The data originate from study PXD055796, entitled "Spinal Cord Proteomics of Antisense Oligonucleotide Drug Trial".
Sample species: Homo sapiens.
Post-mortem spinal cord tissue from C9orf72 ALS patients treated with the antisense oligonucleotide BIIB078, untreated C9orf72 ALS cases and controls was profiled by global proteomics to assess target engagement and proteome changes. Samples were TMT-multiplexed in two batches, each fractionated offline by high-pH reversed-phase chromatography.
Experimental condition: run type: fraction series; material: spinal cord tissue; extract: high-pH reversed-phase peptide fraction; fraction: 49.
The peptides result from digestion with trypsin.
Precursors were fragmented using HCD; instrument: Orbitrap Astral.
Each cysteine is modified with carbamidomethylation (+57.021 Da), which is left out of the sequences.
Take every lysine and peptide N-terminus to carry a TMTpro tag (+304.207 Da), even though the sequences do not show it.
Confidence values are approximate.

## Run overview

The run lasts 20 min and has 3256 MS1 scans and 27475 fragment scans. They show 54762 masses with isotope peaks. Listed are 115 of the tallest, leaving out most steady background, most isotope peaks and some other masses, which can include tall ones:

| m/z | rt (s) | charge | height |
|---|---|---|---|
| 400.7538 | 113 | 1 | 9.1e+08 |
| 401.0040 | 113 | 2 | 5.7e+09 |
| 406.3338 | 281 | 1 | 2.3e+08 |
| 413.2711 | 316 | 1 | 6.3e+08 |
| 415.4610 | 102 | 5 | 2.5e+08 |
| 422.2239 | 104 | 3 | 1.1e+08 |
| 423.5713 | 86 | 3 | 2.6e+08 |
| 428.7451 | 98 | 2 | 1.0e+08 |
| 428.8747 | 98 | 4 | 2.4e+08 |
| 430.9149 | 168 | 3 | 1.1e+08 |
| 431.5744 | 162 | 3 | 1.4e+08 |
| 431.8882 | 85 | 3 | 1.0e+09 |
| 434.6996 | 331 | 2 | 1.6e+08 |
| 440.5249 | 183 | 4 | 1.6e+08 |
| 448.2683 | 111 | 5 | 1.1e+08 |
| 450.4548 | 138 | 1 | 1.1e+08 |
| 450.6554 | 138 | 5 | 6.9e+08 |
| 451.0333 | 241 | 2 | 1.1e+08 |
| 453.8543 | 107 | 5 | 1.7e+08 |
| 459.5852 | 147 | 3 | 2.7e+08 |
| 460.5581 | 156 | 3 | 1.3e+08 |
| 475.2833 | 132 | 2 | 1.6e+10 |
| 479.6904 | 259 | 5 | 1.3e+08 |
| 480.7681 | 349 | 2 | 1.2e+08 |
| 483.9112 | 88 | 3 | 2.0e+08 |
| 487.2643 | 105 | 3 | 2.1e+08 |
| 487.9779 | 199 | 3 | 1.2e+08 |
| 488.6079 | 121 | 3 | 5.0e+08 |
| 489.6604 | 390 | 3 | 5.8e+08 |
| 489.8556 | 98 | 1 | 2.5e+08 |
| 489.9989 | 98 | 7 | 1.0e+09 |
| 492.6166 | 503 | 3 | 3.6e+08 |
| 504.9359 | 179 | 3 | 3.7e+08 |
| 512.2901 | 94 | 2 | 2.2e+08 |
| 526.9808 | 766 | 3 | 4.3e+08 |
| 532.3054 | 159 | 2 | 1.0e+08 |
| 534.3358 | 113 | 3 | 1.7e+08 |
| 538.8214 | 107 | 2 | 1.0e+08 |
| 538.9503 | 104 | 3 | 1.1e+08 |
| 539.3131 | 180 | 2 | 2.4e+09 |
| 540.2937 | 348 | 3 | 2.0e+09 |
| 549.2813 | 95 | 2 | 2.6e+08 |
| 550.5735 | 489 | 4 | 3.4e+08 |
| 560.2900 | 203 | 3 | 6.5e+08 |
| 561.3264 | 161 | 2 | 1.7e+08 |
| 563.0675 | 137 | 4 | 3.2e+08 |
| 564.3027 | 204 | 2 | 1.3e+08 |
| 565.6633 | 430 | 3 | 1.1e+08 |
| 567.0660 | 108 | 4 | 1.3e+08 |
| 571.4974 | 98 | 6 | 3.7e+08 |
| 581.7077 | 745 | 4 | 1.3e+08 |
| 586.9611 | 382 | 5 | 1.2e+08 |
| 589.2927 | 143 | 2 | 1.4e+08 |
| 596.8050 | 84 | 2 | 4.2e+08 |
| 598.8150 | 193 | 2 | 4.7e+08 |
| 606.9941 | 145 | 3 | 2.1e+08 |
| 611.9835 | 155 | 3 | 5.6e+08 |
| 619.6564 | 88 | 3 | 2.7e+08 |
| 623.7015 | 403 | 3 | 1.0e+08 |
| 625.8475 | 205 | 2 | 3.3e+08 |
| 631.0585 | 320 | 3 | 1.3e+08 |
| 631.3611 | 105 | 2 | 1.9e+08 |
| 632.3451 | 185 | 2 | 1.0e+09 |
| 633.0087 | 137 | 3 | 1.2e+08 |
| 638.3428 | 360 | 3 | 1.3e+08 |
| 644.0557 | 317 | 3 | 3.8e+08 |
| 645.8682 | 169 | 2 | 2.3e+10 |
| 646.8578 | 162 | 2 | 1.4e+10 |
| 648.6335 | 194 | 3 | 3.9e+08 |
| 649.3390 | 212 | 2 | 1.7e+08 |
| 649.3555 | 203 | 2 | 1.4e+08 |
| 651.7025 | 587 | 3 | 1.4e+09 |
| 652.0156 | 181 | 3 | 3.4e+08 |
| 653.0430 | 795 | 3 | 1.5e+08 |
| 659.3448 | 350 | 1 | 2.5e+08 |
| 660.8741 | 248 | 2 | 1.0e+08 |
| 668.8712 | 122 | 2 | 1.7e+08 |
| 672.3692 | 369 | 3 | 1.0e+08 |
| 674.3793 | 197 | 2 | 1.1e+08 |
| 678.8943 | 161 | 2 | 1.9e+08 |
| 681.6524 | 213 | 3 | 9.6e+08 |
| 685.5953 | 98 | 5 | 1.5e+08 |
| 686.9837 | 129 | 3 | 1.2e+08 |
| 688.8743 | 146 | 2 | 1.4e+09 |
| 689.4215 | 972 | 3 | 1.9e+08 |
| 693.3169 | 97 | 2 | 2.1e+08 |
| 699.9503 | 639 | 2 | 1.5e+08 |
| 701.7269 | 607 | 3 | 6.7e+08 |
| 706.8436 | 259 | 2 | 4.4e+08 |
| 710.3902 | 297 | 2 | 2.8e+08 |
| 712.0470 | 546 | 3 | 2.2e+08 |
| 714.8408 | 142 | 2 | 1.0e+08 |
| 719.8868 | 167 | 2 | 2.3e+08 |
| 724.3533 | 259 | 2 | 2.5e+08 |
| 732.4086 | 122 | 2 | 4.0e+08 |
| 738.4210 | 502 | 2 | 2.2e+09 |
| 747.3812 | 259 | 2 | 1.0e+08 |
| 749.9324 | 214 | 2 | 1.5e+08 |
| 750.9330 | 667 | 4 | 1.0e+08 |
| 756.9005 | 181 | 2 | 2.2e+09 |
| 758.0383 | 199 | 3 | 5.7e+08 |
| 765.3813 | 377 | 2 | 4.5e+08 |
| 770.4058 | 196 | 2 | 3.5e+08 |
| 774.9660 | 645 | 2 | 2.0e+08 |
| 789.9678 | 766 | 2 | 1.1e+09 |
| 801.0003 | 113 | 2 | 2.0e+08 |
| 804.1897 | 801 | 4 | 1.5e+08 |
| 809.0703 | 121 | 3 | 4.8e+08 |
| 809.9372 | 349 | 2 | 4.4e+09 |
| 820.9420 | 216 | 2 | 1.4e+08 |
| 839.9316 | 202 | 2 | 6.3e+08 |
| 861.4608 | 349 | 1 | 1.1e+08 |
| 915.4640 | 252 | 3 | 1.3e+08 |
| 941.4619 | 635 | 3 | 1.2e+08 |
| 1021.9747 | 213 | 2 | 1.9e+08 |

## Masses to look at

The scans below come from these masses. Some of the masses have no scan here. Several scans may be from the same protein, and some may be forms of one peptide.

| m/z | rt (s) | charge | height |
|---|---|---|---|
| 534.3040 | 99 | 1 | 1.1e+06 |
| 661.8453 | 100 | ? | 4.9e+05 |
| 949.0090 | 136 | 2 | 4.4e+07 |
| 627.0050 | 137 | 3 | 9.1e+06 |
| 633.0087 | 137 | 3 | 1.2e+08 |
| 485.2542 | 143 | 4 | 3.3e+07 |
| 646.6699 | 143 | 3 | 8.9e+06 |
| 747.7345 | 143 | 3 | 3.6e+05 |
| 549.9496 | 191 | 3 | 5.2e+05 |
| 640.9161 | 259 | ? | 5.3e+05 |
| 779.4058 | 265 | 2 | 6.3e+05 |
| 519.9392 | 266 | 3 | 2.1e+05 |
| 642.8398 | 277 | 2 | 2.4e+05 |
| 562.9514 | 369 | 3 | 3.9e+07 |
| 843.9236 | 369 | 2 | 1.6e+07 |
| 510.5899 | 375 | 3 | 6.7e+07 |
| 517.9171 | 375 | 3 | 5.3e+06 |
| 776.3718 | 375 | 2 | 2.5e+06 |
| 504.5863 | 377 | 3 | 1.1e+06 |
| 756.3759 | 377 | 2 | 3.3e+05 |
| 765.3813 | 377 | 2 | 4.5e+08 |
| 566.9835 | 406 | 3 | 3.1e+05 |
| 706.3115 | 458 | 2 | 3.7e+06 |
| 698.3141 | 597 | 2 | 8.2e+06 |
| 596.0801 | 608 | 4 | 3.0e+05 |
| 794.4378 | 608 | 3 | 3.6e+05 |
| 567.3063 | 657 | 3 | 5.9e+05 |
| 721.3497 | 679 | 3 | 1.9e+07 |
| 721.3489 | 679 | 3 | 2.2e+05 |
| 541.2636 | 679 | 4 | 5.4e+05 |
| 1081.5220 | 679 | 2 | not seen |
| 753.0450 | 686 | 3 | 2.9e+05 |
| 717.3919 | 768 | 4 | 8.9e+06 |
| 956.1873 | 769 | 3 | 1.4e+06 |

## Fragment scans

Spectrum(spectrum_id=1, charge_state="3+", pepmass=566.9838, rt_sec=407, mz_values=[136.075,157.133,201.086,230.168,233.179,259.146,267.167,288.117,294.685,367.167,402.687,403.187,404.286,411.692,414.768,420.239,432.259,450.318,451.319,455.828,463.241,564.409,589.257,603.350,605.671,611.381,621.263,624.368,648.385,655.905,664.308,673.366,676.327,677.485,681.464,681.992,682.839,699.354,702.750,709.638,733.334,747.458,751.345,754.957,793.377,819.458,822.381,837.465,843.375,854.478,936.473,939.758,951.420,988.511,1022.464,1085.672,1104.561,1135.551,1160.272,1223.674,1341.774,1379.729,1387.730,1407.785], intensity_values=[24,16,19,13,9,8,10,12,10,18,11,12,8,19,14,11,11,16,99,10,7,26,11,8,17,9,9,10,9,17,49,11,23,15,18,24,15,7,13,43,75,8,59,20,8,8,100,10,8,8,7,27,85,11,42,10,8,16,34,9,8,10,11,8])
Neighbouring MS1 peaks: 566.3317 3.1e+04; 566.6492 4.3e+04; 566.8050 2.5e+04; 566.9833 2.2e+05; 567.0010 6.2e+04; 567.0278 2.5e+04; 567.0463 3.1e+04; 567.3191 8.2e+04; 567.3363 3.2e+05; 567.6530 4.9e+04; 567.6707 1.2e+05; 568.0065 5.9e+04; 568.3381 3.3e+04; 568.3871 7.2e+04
Peak annotations:
451.319	y1 +K
564.409	y2 +L
677.485	y3 +L
420.239	b1 +D
664.308	b3 +ED
751.345	b4 +S
822.381	b5 +A
951.420	b6 +E
1022.464	b7 +A
1135.551	b8 +L
733.334	b4-H2O
201.086	AE internal
288.117	SAE internal
What it could be:
1. DEDSAEALLK	confident, 99%
Source protein: Spectrin alpha chain, non-erythrocytic 1 (SPTAN1, Q13813)

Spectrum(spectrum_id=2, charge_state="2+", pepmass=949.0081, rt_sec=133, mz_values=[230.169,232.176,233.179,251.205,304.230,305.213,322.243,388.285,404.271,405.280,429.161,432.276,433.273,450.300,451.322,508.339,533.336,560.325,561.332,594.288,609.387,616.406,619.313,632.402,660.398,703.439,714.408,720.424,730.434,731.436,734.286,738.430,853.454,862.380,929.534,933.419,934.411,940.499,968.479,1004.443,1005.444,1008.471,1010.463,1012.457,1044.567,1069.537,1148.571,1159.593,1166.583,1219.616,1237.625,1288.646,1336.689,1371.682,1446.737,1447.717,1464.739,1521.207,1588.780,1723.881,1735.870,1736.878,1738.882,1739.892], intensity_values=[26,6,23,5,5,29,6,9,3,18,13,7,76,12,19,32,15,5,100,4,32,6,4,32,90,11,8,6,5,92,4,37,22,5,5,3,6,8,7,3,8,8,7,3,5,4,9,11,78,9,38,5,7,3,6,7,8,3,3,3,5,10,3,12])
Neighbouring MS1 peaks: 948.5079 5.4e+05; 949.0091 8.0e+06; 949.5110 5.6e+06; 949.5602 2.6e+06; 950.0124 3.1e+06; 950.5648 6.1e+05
Peak annotations:
451.322	y1 +K
508.339	y2 +G
609.387	y3 +T
738.430	y4 +E
853.454	y5 +D
968.479	y6 +D
1069.537	y7 +T
1166.583	y8 +P
1237.625	y9 +A
619.313	y9++
1336.689	y10 +V
1464.739	y11 +Q
433.273	b1 +Q
561.332	b2 +Q
660.398	b3 +V
731.436	b4 +A
929.534	b6 +PT
1044.567	b7 +D
1159.593	b8 +D
1288.646	b9 +E
720.424	y4-H2O
1148.571	y8-H2O
1219.616	y9-H2O
1446.737	y11-H2O
1447.717	y11-NH3
714.408	b4-NH3
1371.682	b10-H2O
405.280	a1
533.336	a2
632.402	a3
703.439	a4
940.499	parent-NH3++
429.161	PTDD internal
305.213	whole tag
What it could be:
1. QQVAPTDDETGK	confident, 99%
Source protein: Spectrin alpha chain, non-erythrocytic 1 (SPTAN1, Q13813)

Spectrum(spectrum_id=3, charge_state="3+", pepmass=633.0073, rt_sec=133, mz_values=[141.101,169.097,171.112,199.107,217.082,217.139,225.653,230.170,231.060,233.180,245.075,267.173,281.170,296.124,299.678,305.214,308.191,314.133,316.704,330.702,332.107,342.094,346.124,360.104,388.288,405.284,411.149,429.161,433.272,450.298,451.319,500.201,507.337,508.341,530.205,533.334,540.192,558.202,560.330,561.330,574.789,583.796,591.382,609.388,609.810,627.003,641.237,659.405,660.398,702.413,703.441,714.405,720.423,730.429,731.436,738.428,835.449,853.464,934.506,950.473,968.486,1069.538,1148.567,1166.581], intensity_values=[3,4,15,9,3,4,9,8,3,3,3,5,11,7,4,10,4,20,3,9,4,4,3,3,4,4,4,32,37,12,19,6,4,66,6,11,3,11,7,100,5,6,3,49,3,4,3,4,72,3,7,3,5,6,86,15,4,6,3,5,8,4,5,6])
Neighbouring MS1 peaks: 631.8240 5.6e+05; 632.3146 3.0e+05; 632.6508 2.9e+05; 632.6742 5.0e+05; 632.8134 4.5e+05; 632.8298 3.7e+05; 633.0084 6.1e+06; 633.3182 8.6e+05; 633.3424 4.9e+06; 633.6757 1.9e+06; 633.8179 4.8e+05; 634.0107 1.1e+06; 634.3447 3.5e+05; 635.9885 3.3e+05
Same neutral mass as scan 2, at another charge and at about the same time. Shared peaks include scan 2's y1, y2, y3, y4, y5, y6, y7 and y8.
Peak annotations:
451.319	y1 +K
508.341	y2 +G
609.388	y3 +T
738.428	y4 +E
853.464	y5 +D
968.486	y6 +D
1069.538	y7 +T
1166.581	y8 +P
583.796	y8++
433.272	b1 +Q
561.330	b2 +Q
660.398	b3 +V
731.436	b4 +A
591.382	y3-H2O
720.423	y4-H2O
835.449	y5-H2O
950.473	y6-H2O
1148.567	y8-H2O
574.789	y8-H2O++
714.405	b4-NH3
533.334	a2
703.441	a4
627.003	parent-H2O+++
141.101	AP-CO internal
169.097	AP internal
171.112	VA internal
199.107	PT internal
217.082	TD internal
231.060	DD internal
245.075	DE internal
296.124	PTD-H2O internal
314.133	PTD internal
332.107	TDD internal
342.094	DDE-H2O internal
346.124	DET internal
360.104	DDE internal
429.161	PTDD internal
558.202	PTDDE internal
305.214	whole tag
What it could be:
1. QQVAPTDDETGK	confident, 99%
Source protein: Spectrin alpha chain, non-erythrocytic 1 (SPTAN1, Q13813)

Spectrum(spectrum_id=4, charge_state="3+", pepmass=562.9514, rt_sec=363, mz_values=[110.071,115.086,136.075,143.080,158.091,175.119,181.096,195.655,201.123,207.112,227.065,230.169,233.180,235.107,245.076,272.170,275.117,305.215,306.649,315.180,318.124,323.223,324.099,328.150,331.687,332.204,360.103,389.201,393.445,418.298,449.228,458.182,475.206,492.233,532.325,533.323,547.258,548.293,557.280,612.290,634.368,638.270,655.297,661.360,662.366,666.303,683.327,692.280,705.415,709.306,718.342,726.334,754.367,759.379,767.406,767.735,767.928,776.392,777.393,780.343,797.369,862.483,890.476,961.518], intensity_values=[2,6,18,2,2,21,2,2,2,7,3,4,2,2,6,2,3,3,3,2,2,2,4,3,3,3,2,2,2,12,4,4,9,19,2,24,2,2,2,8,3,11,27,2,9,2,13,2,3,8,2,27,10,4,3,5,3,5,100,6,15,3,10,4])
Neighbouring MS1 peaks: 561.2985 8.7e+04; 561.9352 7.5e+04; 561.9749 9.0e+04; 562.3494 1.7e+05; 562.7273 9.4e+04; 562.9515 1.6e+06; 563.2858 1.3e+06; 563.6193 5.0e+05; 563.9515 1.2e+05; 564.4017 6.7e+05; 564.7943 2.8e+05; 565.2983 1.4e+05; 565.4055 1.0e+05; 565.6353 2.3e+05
Peak annotations:
175.119	y1 +R
332.204	y2 +R(cit)
492.233	y3 +C
655.297	y4 +Y
328.150	y4++
726.334	y5 +A
797.369	y6 +A
418.298	b1 +L
533.323	b2 +D
662.366	b3 +E
777.393	b4 +D
890.476	b5 +L
961.518	b6 +A
158.091	y1-NH3
315.180	y2-NH3
475.206	y3-NH3
638.270	y4-NH3
709.306	y5-NH3
780.343	y6-NH3
759.379	b4-H2O
634.368	a3
862.483	a5
557.280	parent-NH3+++
115.086	AA-CO internal
143.080	AA internal
207.112	AY-CO internal
227.065	DE-H2O internal
235.107	AY internal
245.076	DE internal
318.124	CR(cit) internal
324.099	YC internal
360.103	DED internal
136.075	immonium Y
305.215	whole tag
What it could be:
1. LDEDLAAYCR(cit)R	probable, 90%
Source protein: 2',3'-cyclic-nucleotide 3'-phosphodiesterase (CNP, P09543)

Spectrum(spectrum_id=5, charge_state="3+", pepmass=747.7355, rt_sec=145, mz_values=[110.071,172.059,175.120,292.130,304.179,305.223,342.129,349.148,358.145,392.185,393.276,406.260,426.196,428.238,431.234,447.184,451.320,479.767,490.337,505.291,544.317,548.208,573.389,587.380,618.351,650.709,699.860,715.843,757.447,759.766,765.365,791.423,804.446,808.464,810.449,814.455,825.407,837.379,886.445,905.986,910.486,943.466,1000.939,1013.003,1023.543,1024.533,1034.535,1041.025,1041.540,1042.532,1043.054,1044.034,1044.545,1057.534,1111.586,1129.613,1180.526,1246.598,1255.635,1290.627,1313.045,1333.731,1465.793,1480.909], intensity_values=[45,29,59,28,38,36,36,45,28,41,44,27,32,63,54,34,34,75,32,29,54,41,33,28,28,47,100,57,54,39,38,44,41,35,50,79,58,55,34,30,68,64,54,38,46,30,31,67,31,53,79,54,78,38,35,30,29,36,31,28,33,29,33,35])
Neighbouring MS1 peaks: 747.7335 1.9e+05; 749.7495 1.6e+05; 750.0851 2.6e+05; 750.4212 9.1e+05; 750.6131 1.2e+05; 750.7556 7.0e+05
Peak annotations:
175.120	y1 +R
431.234	y3 +QQ
544.317	y4 +I
810.449	y11++
837.379	b5
905.986	b11++
What it could be:
1. SDDNTIGKEEIQQR	possible, 40%
Source protein: Spectrin alpha chain, non-erythrocytic 1 (SPTAN1, Q13813), if the peptide is right

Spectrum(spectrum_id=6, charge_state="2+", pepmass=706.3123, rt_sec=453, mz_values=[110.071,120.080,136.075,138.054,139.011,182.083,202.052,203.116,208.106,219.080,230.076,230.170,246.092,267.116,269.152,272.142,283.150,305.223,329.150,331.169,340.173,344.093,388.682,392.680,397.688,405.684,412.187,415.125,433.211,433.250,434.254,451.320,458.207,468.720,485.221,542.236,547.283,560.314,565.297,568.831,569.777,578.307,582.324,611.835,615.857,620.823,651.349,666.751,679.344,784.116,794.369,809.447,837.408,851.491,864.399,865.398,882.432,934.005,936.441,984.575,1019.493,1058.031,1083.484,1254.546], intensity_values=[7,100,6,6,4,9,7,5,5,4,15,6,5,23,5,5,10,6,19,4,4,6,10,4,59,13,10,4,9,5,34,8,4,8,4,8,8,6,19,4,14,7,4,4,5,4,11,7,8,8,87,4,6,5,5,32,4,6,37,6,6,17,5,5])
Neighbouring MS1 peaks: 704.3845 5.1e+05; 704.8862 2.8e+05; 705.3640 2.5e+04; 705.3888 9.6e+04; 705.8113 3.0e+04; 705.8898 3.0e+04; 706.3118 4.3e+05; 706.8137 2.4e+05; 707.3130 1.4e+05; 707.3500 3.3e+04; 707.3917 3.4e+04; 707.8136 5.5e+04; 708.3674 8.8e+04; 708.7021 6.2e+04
Peak annotations:
182.083	y1 +Y
329.150	y2 +F
434.254	b1 +E
565.297	b2 +M
679.344	b3 +N
794.369	b4 +D
865.398	b5 +A
936.441	b6 +A
1083.484	b7 +M(ox)
412.187	y3-CH4SO
547.283	b2-H2O
651.349	a3
837.408	a5
219.080	AM(ox) internal
230.076	ND internal
246.092	MN internal
120.080	immonium F
136.075	immonium Y
What it could be:
1. EMNDAAM(ox)FY	confident, 99%
Source protein: Adenylyl cyclase-associated protein 1 (CAP1, Q01518)

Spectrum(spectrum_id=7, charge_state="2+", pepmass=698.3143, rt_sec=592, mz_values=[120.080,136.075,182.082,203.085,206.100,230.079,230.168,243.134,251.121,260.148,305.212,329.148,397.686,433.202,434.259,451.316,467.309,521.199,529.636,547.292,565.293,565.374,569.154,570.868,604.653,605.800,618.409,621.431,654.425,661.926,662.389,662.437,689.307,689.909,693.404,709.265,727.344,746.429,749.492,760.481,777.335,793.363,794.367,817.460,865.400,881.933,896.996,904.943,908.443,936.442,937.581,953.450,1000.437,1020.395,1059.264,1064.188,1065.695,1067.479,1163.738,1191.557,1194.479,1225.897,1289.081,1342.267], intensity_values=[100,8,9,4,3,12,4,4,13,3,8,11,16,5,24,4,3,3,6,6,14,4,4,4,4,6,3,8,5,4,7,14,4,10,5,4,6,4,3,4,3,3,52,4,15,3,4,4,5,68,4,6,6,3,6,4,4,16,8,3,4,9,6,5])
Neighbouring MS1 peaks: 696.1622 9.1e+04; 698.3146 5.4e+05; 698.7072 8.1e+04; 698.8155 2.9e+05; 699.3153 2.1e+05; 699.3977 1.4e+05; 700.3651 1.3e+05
Compared with scan 6, this peptide measures about 16.00 Da lighter. Recurring here: that scan's b1, b2, b4, b5, b6, y1 and y2. Shifted by that mass: scan 6's b7 to 1067.479.
Peak annotations:
182.082	y1 +Y
329.148	y2 +F
434.259	b1 +E
565.293	b2 +M
794.367	b4 +ND
865.400	b5 +A
936.442	b6 +A
1067.479	b7 +M
547.292	b2-H2O
777.335	b4-NH3
908.443	a6
689.307	parent-H2O++
203.085	AM internal
230.079	ND internal
120.080	immonium F
136.075	immonium Y
305.212	whole tag
What it could be:
1. EMNDAAMFY	confident, 99%
Source protein: Adenylyl cyclase-associated protein 1 (CAP1, Q01518)

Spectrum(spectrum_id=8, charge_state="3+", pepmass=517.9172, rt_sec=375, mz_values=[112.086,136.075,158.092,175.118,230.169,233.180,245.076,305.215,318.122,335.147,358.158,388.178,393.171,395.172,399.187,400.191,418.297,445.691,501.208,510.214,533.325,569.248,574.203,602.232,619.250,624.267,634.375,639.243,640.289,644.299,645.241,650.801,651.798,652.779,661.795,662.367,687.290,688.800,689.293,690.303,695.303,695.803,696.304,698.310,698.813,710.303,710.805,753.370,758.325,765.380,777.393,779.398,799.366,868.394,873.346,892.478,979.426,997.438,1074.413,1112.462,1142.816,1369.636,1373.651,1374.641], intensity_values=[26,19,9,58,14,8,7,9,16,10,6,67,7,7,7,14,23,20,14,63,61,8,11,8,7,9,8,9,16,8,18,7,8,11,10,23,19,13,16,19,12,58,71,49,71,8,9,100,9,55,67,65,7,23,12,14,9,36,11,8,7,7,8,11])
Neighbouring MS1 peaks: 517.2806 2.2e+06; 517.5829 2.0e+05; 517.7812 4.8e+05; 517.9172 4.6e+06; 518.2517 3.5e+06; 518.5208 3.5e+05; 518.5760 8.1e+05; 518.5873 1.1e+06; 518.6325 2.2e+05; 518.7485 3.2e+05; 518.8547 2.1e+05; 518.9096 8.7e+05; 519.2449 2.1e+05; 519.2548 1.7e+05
Relative to scan 4, this peptide measures about 135.10 Da lighter. Shared peaks include scan 4's b1, b2, b3 and y1.
Peak annotations:
175.118	y1 +R
335.147	y2 +C
569.248	y4 +AY
640.289	y5 +A
753.370	y6 +L
445.691	y7++ +D(na)
510.214	y8++ +E
418.297	b1 +L
533.325	b2 +D
662.367	b3 +E
799.366	b4 +D(na)
158.092	y1-NH3
318.122	y2-NH3
873.346	y7-NH3
501.208	y8-H2O++
634.375	a3
393.171	D(na)LAA internal
112.086	immonium R-NH3
136.075	immonium Y
305.215	whole tag
What it could be:
1. LDEDLAAYCR plus a sodium ion in place of a proton (+21.982 Da), site not determined	probable, 90%
Source protein: 2',3'-cyclic-nucleotide 3'-phosphodiesterase (CNP, P09543)

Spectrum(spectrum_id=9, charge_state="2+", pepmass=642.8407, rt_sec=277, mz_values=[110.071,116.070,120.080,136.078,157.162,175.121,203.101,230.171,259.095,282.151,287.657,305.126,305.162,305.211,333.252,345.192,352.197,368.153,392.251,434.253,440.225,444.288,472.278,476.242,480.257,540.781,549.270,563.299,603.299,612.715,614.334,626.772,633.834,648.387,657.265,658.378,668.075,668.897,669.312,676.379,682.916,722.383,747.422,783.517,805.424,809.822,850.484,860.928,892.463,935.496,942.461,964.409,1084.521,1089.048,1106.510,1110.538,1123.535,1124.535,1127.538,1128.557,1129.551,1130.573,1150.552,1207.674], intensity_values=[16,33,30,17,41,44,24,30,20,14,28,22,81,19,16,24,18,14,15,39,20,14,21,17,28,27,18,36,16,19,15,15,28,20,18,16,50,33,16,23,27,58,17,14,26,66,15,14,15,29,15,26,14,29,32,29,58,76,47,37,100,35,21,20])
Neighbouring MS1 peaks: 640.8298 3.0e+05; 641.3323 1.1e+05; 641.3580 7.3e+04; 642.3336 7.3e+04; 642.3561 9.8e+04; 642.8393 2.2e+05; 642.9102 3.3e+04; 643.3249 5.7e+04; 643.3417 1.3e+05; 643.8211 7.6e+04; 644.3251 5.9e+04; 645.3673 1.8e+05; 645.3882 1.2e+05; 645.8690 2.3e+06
Peak annotations:
175.121	y1 +R
480.257	y4 +SAF
722.383	y6 +IE
434.253	b1 +E
563.299	b2 +E
676.379	b3 +I
805.424	b4 +E
892.463	b5 +S
305.162	y2-NH3
658.378	b3-H2O
648.387	a3
633.834	parent-H2O++
120.080	immonium F
305.211	whole tag
What it could be:
1. EEIESAFR	confident, 98%
Source protein: Spectrin alpha chain, non-erythrocytic 1 (SPTAN1, Q13813)

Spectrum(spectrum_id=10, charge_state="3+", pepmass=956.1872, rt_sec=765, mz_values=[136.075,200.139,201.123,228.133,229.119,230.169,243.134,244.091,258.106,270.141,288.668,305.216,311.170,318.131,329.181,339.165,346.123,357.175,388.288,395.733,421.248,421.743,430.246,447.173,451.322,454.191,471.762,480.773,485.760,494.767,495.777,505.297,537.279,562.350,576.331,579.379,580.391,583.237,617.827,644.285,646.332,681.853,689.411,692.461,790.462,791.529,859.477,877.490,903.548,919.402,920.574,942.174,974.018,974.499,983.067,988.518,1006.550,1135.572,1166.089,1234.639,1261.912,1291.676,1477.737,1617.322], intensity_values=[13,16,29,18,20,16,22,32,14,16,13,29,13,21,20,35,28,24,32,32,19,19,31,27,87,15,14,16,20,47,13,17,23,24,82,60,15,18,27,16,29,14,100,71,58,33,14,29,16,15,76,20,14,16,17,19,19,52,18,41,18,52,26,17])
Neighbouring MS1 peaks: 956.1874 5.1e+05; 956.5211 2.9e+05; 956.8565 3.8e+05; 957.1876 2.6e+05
Peak annotations:
451.322	y1 +K
579.379	y2 +Q
692.461	y3 +L
791.529	y4 +V
920.574	y5 +E
505.297	b2 +EA
576.331	b3 +A
689.411	b4 +L
790.462	b5 +T
877.490	b6 +S
1006.550	b7 +E
1135.572	b8 +E
1234.639	b9 +V
1291.676	b10 +G
1477.737	b12 +AD
562.350	y2-NH3
903.548	y5-NH3
859.477	b6-H2O
988.518	b7-H2O
200.139	QV-CO internal
201.123	EV-CO internal
228.133	QV internal
229.119	EV internal
243.134	LE internal
244.091	GAD internal
258.106	EQ internal
318.131	TSE internal
339.165	EQV-H2O internal
346.123	SEE internal
357.175	EQV internal
447.173	TSEE internal
305.216	whole tag
What it could be:
1. EAALTSEEVGADLEQVEVLQK	confident, 99%
Source protein: Spectrin alpha chain, non-erythrocytic 1 (SPTAN1, Q13813)

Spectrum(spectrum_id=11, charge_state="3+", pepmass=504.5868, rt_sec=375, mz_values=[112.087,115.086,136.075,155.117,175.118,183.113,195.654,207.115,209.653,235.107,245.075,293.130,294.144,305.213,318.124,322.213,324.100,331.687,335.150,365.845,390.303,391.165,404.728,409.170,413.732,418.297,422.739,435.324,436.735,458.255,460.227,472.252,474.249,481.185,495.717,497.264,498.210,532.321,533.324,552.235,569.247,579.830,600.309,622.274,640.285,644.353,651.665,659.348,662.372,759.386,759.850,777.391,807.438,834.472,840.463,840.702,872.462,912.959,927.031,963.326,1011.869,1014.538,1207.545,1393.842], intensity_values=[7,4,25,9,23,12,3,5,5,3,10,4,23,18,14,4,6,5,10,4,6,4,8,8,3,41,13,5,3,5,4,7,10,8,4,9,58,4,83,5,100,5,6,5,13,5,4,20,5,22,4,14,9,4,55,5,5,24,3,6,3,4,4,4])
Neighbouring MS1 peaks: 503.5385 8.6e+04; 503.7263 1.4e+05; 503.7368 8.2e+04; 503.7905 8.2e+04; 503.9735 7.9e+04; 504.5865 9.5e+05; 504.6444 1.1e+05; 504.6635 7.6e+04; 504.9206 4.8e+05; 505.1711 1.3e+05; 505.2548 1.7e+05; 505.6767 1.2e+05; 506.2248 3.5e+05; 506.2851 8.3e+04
Compared with scan 8, the neutral mass is about 39.99 Da lighter. Shared peaks include scan 8's b1, b2, b3, y1, y2, y4 and y5. Moved by the same mass: scan 8's b4 to 759.386.
Peak annotations:
175.118	y1 +R
335.150	y2 +C
498.210	y3 +Y
569.247	y4 +A
640.285	y5 +A
418.297	b1 +L
533.324	b2 +D
662.372	b3 +E
759.386	b4 +D(-h2o)
872.462	b5 +L
1014.538	b7 +AA
318.124	y2-NH3
481.185	y3-NH3
644.353	b3-H2O
390.303	a1
235.107	AY internal
245.075	DE internal
324.100	YC internal
112.087	immonium R-NH3
136.075	immonium Y
305.213	whole tag
What it could be:
1. LDED(-h2o)LAAYCR	likely, 75%
2. LDE(-h2o)DLAAYCR	unlikely, 10%
Localization is not certain.
Source protein: 2',3'-cyclic-nucleotide 3'-phosphodiesterase (CNP, P09543)

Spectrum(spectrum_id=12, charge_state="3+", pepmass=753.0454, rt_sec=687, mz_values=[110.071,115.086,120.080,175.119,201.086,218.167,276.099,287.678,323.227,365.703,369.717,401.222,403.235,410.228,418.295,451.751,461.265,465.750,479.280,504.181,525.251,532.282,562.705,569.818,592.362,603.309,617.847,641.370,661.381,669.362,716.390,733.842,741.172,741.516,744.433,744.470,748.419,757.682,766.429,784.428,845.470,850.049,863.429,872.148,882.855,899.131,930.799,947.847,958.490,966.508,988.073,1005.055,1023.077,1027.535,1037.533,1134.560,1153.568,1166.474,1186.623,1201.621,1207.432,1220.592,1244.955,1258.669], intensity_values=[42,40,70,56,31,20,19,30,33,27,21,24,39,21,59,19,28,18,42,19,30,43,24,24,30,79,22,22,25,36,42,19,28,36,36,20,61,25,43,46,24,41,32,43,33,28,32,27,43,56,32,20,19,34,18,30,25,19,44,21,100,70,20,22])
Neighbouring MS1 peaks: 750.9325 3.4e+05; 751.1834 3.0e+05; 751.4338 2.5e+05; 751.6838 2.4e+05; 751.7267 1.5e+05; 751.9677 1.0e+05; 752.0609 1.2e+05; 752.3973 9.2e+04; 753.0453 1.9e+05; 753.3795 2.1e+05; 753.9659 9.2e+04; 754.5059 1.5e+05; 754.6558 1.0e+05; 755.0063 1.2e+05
Peak annotations:
175.119	y1 +R
403.235	y3 +LD
532.282	y4 +E
603.309	y5 +A
716.390	y6 +L
958.490	y8 +NQ
1220.592	y10 +DF
479.280	b2 +SS
592.362	b3 +L
766.429	b5 +SS
966.508	b7 +AQ(deam)
1037.533	b8 +A
461.265	b2-H2O
661.381	b4-H2O
748.419	b5-H2O
1134.560	b9-H2O
120.080	immonium F
What it could be:
1. SSLSSAQ(deam)ADFNQLAELDR	confident, 98%
Source protein: Spectrin alpha chain, non-erythrocytic 1 (SPTAN1, Q13813)

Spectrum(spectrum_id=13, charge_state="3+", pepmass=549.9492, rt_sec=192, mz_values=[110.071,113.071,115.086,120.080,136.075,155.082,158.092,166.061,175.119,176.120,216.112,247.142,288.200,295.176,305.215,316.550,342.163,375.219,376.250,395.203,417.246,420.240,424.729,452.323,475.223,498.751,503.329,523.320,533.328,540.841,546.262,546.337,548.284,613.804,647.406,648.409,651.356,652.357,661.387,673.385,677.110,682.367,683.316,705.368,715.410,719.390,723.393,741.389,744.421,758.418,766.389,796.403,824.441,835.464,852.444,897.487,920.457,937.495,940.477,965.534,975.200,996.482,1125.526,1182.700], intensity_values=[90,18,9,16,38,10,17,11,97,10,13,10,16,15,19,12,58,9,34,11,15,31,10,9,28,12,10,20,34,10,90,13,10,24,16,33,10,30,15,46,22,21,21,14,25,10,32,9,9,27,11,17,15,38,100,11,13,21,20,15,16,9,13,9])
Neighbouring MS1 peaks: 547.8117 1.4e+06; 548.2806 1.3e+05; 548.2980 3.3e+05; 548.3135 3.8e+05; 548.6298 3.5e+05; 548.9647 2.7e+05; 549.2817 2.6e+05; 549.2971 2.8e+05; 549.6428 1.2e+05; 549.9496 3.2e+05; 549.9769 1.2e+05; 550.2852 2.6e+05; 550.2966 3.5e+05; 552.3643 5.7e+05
Peak annotations:
175.119	y1 +R
475.223	y4 +NAD
546.262	y5 +A
683.316	y6 +H
342.163	y6++
796.403	y7 +L
996.482	y9 +AE
498.751	y9++
1125.526	y10 +E
376.250	b1 +A
523.320	b2 +F
652.357	b3 +E
723.393	b4 +A
852.444	b5 +E
965.534	b6 +L
158.092	y1-NH3
824.441	a5
110.071	immonium H
120.080	immonium F
305.215	whole tag
176.120	y1 13C
What it could be:
1. AFEAELHANADR	confident, 99%
Source protein: Spectrin alpha chain, non-erythrocytic 1 (SPTAN1, Q13813)

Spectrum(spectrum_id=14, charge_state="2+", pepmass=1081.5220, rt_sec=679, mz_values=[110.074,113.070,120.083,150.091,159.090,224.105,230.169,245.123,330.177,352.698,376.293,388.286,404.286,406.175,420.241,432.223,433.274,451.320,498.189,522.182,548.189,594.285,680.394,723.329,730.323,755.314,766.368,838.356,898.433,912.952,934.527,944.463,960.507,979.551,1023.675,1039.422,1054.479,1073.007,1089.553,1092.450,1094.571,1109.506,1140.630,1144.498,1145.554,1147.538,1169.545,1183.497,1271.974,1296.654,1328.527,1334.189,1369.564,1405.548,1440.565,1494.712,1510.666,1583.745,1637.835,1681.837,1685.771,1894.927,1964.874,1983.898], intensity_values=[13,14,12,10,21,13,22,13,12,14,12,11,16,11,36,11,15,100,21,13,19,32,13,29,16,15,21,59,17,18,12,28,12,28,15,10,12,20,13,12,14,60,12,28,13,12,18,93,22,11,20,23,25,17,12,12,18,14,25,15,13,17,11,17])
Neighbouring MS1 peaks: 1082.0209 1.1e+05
Peak annotations:
451.320	y1 +K
680.394	y3 +ND
979.551	y5 +WI
1094.571	y6 +D
594.285	b2 +EC
723.329	b3 +E
838.356	b4 +D
1183.497	b7 +VMD
1369.564	b8 +W
1073.007	parent-NH3++
159.090	immonium W
What it could be:
1. ECEDVMDWINDK	confident, 99%
Source protein: Spectrin alpha chain, non-erythrocytic 1 (SPTAN1, Q13813)

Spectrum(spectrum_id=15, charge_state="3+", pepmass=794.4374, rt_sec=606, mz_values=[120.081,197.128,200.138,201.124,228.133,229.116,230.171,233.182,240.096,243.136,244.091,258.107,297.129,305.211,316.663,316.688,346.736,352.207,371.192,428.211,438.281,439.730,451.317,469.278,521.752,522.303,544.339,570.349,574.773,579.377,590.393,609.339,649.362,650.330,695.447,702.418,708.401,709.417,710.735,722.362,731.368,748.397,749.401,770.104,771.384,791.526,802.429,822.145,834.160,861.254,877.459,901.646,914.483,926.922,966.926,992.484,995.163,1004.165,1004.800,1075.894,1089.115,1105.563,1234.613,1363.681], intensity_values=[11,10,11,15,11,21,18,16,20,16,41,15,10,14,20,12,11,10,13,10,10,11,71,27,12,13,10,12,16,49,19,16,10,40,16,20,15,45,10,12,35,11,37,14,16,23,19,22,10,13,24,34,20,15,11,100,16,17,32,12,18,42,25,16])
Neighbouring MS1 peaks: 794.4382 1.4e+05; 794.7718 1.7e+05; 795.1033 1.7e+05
Against scan 10, this peptide measures about 485.25 Da lighter. Recurring here: that scan's y1, y2 and y4. Shifted by that mass: scan 10's b8 to 650.330 (b3 here), b9 to 749.401 (b4 here), b12 to 992.484 (b7 here).
Peak annotations:
451.317	y1 +K
579.377	y2 +Q
346.736	y3++ +L
791.526	y4 +V
650.330	b3 +SEE
749.401	b4 +V
877.459	b6 +GA
992.484	b7 +D
1105.563	b8 +L
1234.613	b9 +E
228.133	VGA internal
244.091	GAD internal
371.192	LEQ internal
305.211	whole tag
What it could be:
1. SEEVGADLEQVEVLQK	confident, 99%
Source protein: Spectrin alpha chain, non-erythrocytic 1 (SPTAN1, Q13813)

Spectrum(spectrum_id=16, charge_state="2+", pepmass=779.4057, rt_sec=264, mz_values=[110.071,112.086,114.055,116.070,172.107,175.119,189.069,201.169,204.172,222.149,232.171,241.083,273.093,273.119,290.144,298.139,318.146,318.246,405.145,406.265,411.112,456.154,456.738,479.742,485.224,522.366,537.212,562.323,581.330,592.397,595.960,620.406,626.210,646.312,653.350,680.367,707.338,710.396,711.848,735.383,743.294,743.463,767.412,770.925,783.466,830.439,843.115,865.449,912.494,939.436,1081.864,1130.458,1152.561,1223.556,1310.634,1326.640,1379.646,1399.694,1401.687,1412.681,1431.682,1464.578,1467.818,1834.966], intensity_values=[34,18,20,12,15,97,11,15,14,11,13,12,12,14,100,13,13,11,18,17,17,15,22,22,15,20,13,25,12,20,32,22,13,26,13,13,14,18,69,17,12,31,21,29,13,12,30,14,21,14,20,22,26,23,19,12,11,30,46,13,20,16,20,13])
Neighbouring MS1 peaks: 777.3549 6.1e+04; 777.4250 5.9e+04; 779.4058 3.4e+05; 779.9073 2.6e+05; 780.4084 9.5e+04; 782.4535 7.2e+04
Peak annotations:
175.119	y1 +R
290.144	y2 +D
646.312	y5 +IQD
1152.561	y9
406.265	b1 +T
620.406	b3 +TI
783.466	b4 +Y
912.494	b5 +E
273.119	y2-NH3
592.397	a3
112.086	immonium R-NH3
What it could be:
1. TTIYEIQDDR	confident, 99%
Source protein: Gamma-interferon-inducible protein 16 (IFI16, Q16666)

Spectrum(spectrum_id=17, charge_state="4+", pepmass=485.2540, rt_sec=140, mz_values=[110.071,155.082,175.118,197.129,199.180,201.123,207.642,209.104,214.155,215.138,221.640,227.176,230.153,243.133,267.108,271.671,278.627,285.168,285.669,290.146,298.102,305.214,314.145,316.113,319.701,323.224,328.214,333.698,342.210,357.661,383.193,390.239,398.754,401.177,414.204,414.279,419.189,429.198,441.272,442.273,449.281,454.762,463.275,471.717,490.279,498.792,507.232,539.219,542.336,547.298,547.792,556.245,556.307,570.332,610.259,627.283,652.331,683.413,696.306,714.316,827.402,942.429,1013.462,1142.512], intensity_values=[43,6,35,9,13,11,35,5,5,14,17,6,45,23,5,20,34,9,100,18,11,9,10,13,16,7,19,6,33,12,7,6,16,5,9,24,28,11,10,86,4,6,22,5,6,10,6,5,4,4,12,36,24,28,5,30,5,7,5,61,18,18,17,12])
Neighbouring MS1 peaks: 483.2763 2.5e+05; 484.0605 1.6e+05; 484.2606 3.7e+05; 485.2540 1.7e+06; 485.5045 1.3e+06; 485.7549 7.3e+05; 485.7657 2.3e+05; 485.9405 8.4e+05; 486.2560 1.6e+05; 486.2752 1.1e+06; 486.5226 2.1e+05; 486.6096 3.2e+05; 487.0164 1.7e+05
Peak annotations:
175.118	y1 +R
290.146	y2 +D
419.189	y3 +E
556.245	y4 +H
278.627	y4++
627.283	y5 +A
314.145	y5++
714.316	y6 +S
357.661	y6++
827.402	y7 +I
414.204	y7++
942.429	y8 +D
471.717	y8++
1013.462	y9 +A
507.232	y9++
1142.512	y10 +E
442.273	b1 +H
221.640	b1++
570.332	b2 +Q
285.669	b2++
683.413	b3 +L
342.210	b3++
398.754	b4++ +L
463.275	b5++ +E
498.792	b6++ +A
556.307	b7++ +D
401.177	y3-H2O
539.219	y4-NH3
610.259	y5-NH3
696.306	y6-H2O
333.698	b3-NH3++
390.239	b4-NH3++
454.762	b5-NH3++
490.279	b6-NH3++
547.298	b7-H2O++
547.792	b7-NH3++
414.279	a1
542.336	a2
199.180	LL-CO internal
201.123	IS internal
209.104	AH internal
215.138	LE-CO internal
227.176	LL internal
243.133	LE internal
267.108	HE internal
298.102	EAD-H2O internal
316.113	EAD internal
429.198	LEAD internal
110.071	immonium H
305.214	whole tag
What it could be:
1. HQLLEADISAHEDR	confident, 99%
Source protein: Spectrin alpha chain, non-erythrocytic 1 (SPTAN1, Q13813)

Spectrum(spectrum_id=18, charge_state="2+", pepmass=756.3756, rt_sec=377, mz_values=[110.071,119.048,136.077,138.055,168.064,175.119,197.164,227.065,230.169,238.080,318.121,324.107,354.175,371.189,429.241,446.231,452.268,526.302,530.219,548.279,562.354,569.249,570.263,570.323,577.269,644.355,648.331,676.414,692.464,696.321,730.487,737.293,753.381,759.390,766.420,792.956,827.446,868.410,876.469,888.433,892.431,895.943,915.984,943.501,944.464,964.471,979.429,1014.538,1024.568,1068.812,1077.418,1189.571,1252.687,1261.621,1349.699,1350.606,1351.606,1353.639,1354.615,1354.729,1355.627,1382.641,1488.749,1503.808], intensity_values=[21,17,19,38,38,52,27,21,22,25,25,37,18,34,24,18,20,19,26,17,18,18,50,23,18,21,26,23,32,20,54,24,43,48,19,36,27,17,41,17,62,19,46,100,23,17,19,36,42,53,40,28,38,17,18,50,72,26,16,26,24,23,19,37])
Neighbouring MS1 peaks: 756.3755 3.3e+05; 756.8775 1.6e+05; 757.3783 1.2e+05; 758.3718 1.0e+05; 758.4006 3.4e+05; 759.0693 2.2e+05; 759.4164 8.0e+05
Compared with scan 8, the neutral mass is about 39.99 Da lighter. Shared peaks include that scan's y1, y4 and y6. Shifted by that mass: that scan's b4 to 759.390.
Peak annotations:
175.119	y1 +R
569.249	y4 +AYC
753.381	y6 +LA
868.410	y7 +D
979.429	y8 +E(-h2o)
644.355	b3 +LDE(-h2o)
759.390	b4 +D
943.501	b6 +LA
1014.538	b7 +A
318.121	y2-NH3
1077.418	y9-NH3
136.077	immonium Y
What it could be:
1. LDE(-h2o)DLAAYCR	likely, 75%
2. LD(-h2o)EDLAAYCR	unlikely, 15%
Localization is not certain.
Source protein: 2',3'-cyclic-nucleotide 3'-phosphodiesterase (CNP, P09543)

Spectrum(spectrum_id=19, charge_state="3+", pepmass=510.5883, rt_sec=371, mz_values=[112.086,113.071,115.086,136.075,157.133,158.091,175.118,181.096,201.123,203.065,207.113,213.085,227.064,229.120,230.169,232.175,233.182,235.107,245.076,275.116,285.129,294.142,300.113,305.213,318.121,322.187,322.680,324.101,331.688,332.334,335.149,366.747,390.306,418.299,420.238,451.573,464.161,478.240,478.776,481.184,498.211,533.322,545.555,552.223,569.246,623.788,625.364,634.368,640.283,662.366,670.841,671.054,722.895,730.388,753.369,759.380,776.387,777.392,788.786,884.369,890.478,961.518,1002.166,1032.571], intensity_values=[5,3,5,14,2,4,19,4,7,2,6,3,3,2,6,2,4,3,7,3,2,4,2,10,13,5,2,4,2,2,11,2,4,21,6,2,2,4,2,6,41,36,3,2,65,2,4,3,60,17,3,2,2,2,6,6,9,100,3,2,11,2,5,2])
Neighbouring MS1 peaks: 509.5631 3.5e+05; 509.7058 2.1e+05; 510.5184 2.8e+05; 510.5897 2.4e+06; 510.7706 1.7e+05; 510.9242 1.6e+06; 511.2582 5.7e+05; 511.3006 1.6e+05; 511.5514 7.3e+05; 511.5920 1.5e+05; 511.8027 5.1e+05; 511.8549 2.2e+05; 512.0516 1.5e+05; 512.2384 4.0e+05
Compared with scan 8, this peptide measures about 21.99 Da lighter. Recurring here: scan 8's b1, b2, b3, y1, y2, y4, y5 and y6. Shifted by that mass: that scan's b4 to 777.392.
Peak annotations:
175.118	y1 +R
335.149	y2 +C
498.211	y3 +Y
569.246	y4 +A
285.129	y4++
640.283	y5 +A
753.369	y6 +L
418.299	b1 +L
533.322	b2 +D
662.366	b3 +E
777.392	b4 +D
890.478	b5 +L
961.518	b6 +A
158.091	y1-NH3
318.121	y2-NH3
481.184	y3-NH3
552.223	y4-NH3
759.380	b4-H2O
390.306	a1
634.368	a3
201.123	DL-CO internal
207.113	AY-CO internal
227.064	DE-H2O internal
229.120	DL internal
235.107	AY internal
245.076	DE internal
324.101	YC internal
112.086	immonium R-NH3
136.075	immonium Y
305.213	whole tag
What it could be:
1. LDEDLAAYCR	confident, 99%
Source protein: 2',3'-cyclic-nucleotide 3'-phosphodiesterase (CNP, P09543)

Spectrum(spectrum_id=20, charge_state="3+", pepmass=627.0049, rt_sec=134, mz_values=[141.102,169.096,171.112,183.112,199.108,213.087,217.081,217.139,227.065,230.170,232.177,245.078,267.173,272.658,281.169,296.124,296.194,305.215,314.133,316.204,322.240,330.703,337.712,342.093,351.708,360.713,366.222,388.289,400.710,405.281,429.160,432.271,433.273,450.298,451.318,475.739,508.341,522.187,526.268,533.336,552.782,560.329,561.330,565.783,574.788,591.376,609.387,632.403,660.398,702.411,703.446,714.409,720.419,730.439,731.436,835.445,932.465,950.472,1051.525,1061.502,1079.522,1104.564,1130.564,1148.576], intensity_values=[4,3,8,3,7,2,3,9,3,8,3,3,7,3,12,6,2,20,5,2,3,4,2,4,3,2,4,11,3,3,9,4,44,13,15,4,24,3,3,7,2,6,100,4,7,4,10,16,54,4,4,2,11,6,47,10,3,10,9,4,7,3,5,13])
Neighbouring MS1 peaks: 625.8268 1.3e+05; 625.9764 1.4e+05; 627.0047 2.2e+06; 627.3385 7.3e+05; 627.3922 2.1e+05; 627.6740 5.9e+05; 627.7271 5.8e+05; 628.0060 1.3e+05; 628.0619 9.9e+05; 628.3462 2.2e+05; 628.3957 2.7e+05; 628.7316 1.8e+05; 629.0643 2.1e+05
Peak annotations:
451.318	y1 +K
508.341	y2 +G
609.387	y3 +T
720.419	y4 +E(-h2o)
360.713	y4++
835.445	y5 +D
950.472	y6 +D
475.739	y6++
1051.525	y7 +T
526.268	y7++
1148.576	y8 +P
574.788	y8++
433.273	b1 +Q
561.330	b2 +Q
660.398	b3 +V
731.436	b4 +A
591.376	y3-H2O
296.194	y3-H2O++
702.411	y4-H2O
351.708	y4-H2O++
932.465	y6-H2O
1130.564	y8-H2O
565.783	y8-H2O++
714.409	b4-NH3
405.281	a1
533.336	a2
632.403	a3
141.102	AP-CO internal
169.096	AP internal
171.112	VA internal
199.108	PT internal
213.087	E(-h2o)T internal
217.081	TD internal
227.065	DE(-h2o) internal
296.124	PTD-H2O internal
314.133	PTD internal
342.093	DDE(-h2o) internal
429.160	PTDD internal
305.215	whole tag
What it could be:
1. QQVAPTDDE(-h2o)TGK	possible, 50%
2. QQVAPTDDET(-h2o)GK	possible, 40%
Localization is not certain.
Source protein: Spectrin alpha chain, non-erythrocytic 1 (SPTAN1, Q13813)

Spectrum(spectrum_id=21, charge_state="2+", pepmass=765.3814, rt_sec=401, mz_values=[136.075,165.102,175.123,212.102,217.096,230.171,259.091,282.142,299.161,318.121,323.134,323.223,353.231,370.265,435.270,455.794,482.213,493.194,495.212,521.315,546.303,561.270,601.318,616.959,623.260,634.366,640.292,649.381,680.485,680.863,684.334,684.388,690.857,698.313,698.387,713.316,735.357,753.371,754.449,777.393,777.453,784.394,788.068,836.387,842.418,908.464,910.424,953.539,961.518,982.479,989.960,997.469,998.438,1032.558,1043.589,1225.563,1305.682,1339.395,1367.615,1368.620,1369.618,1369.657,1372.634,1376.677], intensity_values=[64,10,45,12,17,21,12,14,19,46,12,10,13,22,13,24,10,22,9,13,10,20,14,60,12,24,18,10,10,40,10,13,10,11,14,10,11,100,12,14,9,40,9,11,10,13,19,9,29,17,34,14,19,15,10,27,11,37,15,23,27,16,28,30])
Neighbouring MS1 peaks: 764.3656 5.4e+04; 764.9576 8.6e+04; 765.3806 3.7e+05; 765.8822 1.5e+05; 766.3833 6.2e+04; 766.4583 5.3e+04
The same neutral mass as scan 19, at another charge and at about the same time. Shared peaks include scan 19's b4, b6, y5 and y6.
Peak annotations:
640.292	y5
753.371	y6 +L
777.393	b4
961.518	b6 +LA
1032.558	b7 +A
318.121	y2-NH3
623.260	y5-NH3
634.366	a3
136.075	immonium Y
What it could be:
1. LDEDLAAYCR	probable, 90%
Source protein: 2',3'-cyclic-nucleotide 3'-phosphodiesterase (CNP, P09543)

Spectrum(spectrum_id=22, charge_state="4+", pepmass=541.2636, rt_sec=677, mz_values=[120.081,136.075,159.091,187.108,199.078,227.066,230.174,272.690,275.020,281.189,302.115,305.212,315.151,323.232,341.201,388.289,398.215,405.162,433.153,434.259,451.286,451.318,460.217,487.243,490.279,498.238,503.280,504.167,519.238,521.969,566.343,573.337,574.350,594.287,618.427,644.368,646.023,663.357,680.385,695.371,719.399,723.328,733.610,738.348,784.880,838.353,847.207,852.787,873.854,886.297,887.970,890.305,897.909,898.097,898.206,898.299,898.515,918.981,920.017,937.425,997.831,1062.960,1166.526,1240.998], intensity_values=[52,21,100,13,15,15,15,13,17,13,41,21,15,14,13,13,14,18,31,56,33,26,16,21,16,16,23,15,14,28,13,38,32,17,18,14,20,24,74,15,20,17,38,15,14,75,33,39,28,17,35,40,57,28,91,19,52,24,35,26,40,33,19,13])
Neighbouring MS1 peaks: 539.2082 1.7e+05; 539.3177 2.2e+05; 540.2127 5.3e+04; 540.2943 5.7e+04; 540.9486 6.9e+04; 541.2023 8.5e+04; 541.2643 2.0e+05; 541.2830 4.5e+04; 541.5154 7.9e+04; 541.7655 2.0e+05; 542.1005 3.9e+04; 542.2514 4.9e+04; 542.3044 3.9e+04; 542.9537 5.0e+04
Same neutral mass as scan 14, in a different charge state and at about the same time. Recurring here: that scan's b2, b3, b4, y1 and y3.
Peak annotations:
451.318	y1 +K
566.343	y2 +D
680.385	y3 +N
490.279	y5++ +WI
784.880	y10++
434.259	b1 +E
594.287	b2 +C
723.328	b3 +E
838.353	b4 +D
937.425	b5 +V
663.357	y3-NH3
433.153	MDW internal
159.091	immonium W
305.212	whole tag
What it could be:
1. ECEDVMDWINDK	confident, 99%
Source protein: Spectrin alpha chain, non-erythrocytic 1 (SPTAN1, Q13813)

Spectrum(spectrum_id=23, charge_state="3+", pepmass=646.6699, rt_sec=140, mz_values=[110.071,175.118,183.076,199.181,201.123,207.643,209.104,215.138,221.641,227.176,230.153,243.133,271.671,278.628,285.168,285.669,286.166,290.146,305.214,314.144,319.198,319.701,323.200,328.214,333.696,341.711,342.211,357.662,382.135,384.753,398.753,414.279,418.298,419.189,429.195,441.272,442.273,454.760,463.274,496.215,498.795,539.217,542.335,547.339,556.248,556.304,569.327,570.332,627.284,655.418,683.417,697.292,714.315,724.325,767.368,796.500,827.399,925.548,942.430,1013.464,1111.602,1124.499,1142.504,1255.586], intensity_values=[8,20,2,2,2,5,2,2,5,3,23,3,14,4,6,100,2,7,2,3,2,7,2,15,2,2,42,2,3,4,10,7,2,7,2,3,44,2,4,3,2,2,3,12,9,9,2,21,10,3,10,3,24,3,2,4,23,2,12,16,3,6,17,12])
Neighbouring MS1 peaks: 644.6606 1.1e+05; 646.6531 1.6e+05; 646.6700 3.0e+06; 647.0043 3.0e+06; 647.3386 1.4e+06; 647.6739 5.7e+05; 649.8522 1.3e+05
The same neutral mass as scan 17, in a different charge state and at about the same time. Shared peaks include that scan's y5, y5++, y6, y6++, y7, y8, y9 and y10.
Peak annotations:
175.118	y1 +R
290.146	y2 +D
419.189	y3 +E
556.248	y4 +H
278.628	y4++
627.284	y5 +A
314.144	y5++
714.315	y6 +S
357.662	y6++
827.399	y7 +I
942.430	y8 +D
1013.464	y9 +A
1142.504	y10 +E
1255.586	y11 +L
442.273	b1 +H
221.641	b1++
570.332	b2 +Q
285.669	b2++
683.417	b3 +L
342.211	b3++
796.500	b4 +L
398.753	b4++
925.548	b5 +E
463.274	b5++
498.795	b6++ +A
1111.602	b7 +D
556.304	b7++
539.217	y4-NH3
697.292	y6-NH3
1124.499	y10-H2O
333.696	b3-NH3++
454.760	b5-NH3++
414.279	a1
542.335	a2
655.418	a3
199.181	LL-CO internal
201.123	IS internal
209.104	AH internal
215.138	LE-CO internal
227.176	LL internal
243.133	LE internal
382.135	HED internal
429.195	LEAD internal
110.071	immonium H
305.214	whole tag
What it could be:
1. HQLLEADISAHEDR	confident, 99%
Source protein: Spectrin alpha chain, non-erythrocytic 1 (SPTAN1, Q13813)

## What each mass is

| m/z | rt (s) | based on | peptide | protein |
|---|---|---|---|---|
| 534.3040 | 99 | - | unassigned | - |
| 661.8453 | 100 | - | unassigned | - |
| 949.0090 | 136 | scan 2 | QQVAPTDDETGK | SPTAN1 |
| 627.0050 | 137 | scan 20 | QQVAPTDDE(-h2o)TGK (site uncertain) | SPTAN1 |
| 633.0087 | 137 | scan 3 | QQVAPTDDETGK | SPTAN1 |
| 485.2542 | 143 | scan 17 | HQLLEADISAHEDR | SPTAN1 |
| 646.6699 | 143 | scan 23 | HQLLEADISAHEDR | SPTAN1 |
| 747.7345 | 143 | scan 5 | SDDNTIGKEEIQQR (only a guess) | SPTAN1, if the peptide is right |
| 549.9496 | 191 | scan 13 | AFEAELHANADR | SPTAN1 |
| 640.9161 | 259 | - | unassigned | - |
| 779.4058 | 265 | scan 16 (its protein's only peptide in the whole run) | TTIYEIQDDR | IFI16 (rests on one peptide) |
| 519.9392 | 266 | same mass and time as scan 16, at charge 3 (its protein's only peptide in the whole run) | TTIYEIQDDR | IFI16 (rests on one peptide) |
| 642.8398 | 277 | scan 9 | EEIESAFR | SPTAN1 |
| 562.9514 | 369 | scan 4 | LDEDLAAYCR(cit)R | CNP |
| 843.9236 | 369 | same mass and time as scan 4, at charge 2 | LDEDLAAYCR(cit)R | CNP |
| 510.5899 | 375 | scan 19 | LDEDLAAYCR | CNP |
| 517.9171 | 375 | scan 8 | LDEDLAAYCR, carrying a sodium ion in place of a proton (+21.982 Da) at an undetermined site | CNP |
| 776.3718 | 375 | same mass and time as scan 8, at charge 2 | LDEDLAAYCR and a sodium ion in place of a proton (+21.982 Da), position not fixed by the fragments | CNP |
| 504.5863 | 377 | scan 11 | LDED(-h2o)LAAYCR (site uncertain) | CNP |
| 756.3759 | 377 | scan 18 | LDE(-h2o)DLAAYCR (site uncertain) | CNP |
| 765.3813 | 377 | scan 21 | LDEDLAAYCR | CNP |
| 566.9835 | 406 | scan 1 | DEDSAEALLK | SPTAN1 |
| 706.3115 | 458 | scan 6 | EMNDAAM(ox)FY | CAP1 |
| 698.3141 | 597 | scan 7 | EMNDAAMFY | CAP1 |
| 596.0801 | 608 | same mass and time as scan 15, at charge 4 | SEEVGADLEQVEVLQK | SPTAN1 |
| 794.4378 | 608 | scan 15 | SEEVGADLEQVEVLQK | SPTAN1 |
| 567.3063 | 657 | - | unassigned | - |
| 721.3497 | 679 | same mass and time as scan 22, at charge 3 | ECEDVMDWINDK | SPTAN1 |
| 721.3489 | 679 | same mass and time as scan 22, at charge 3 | ECEDVMDWINDK | SPTAN1 |
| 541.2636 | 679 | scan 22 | ECEDVMDWINDK | SPTAN1 |
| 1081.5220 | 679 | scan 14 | ECEDVMDWINDK | SPTAN1 |
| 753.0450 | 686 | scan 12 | SSLSSAQ(deam)ADFNQLAELDR | SPTAN1 |
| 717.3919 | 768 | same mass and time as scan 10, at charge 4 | EAALTSEEVGADLEQVEVLQK | SPTAN1 |
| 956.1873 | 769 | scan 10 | EAALTSEEVGADLEQVEVLQK | SPTAN1 |

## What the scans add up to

- Scans 1, 2, 3, 9, 10, 12, 13, 14, 15, 17, 20, 22 and 23: 9 peptides of Spectrin alpha chain, non-erythrocytic 1 (SPTAN1, Q13813). These scans cover residues 157-168, 921-930, 958-969, 1111-1131, 1594-1605, 1700-1713, 2138-2155 and 2407-2414 of its 2472 residues. Scan 5 may belong here too.
- Scans 4, 8, 11, 18, 19 and 21: 2 peptides of 2',3'-cyclic-nucleotide 3'-phosphodiesterase (CNP, P09543). These scans cover residues 103-113 of its 421 residues.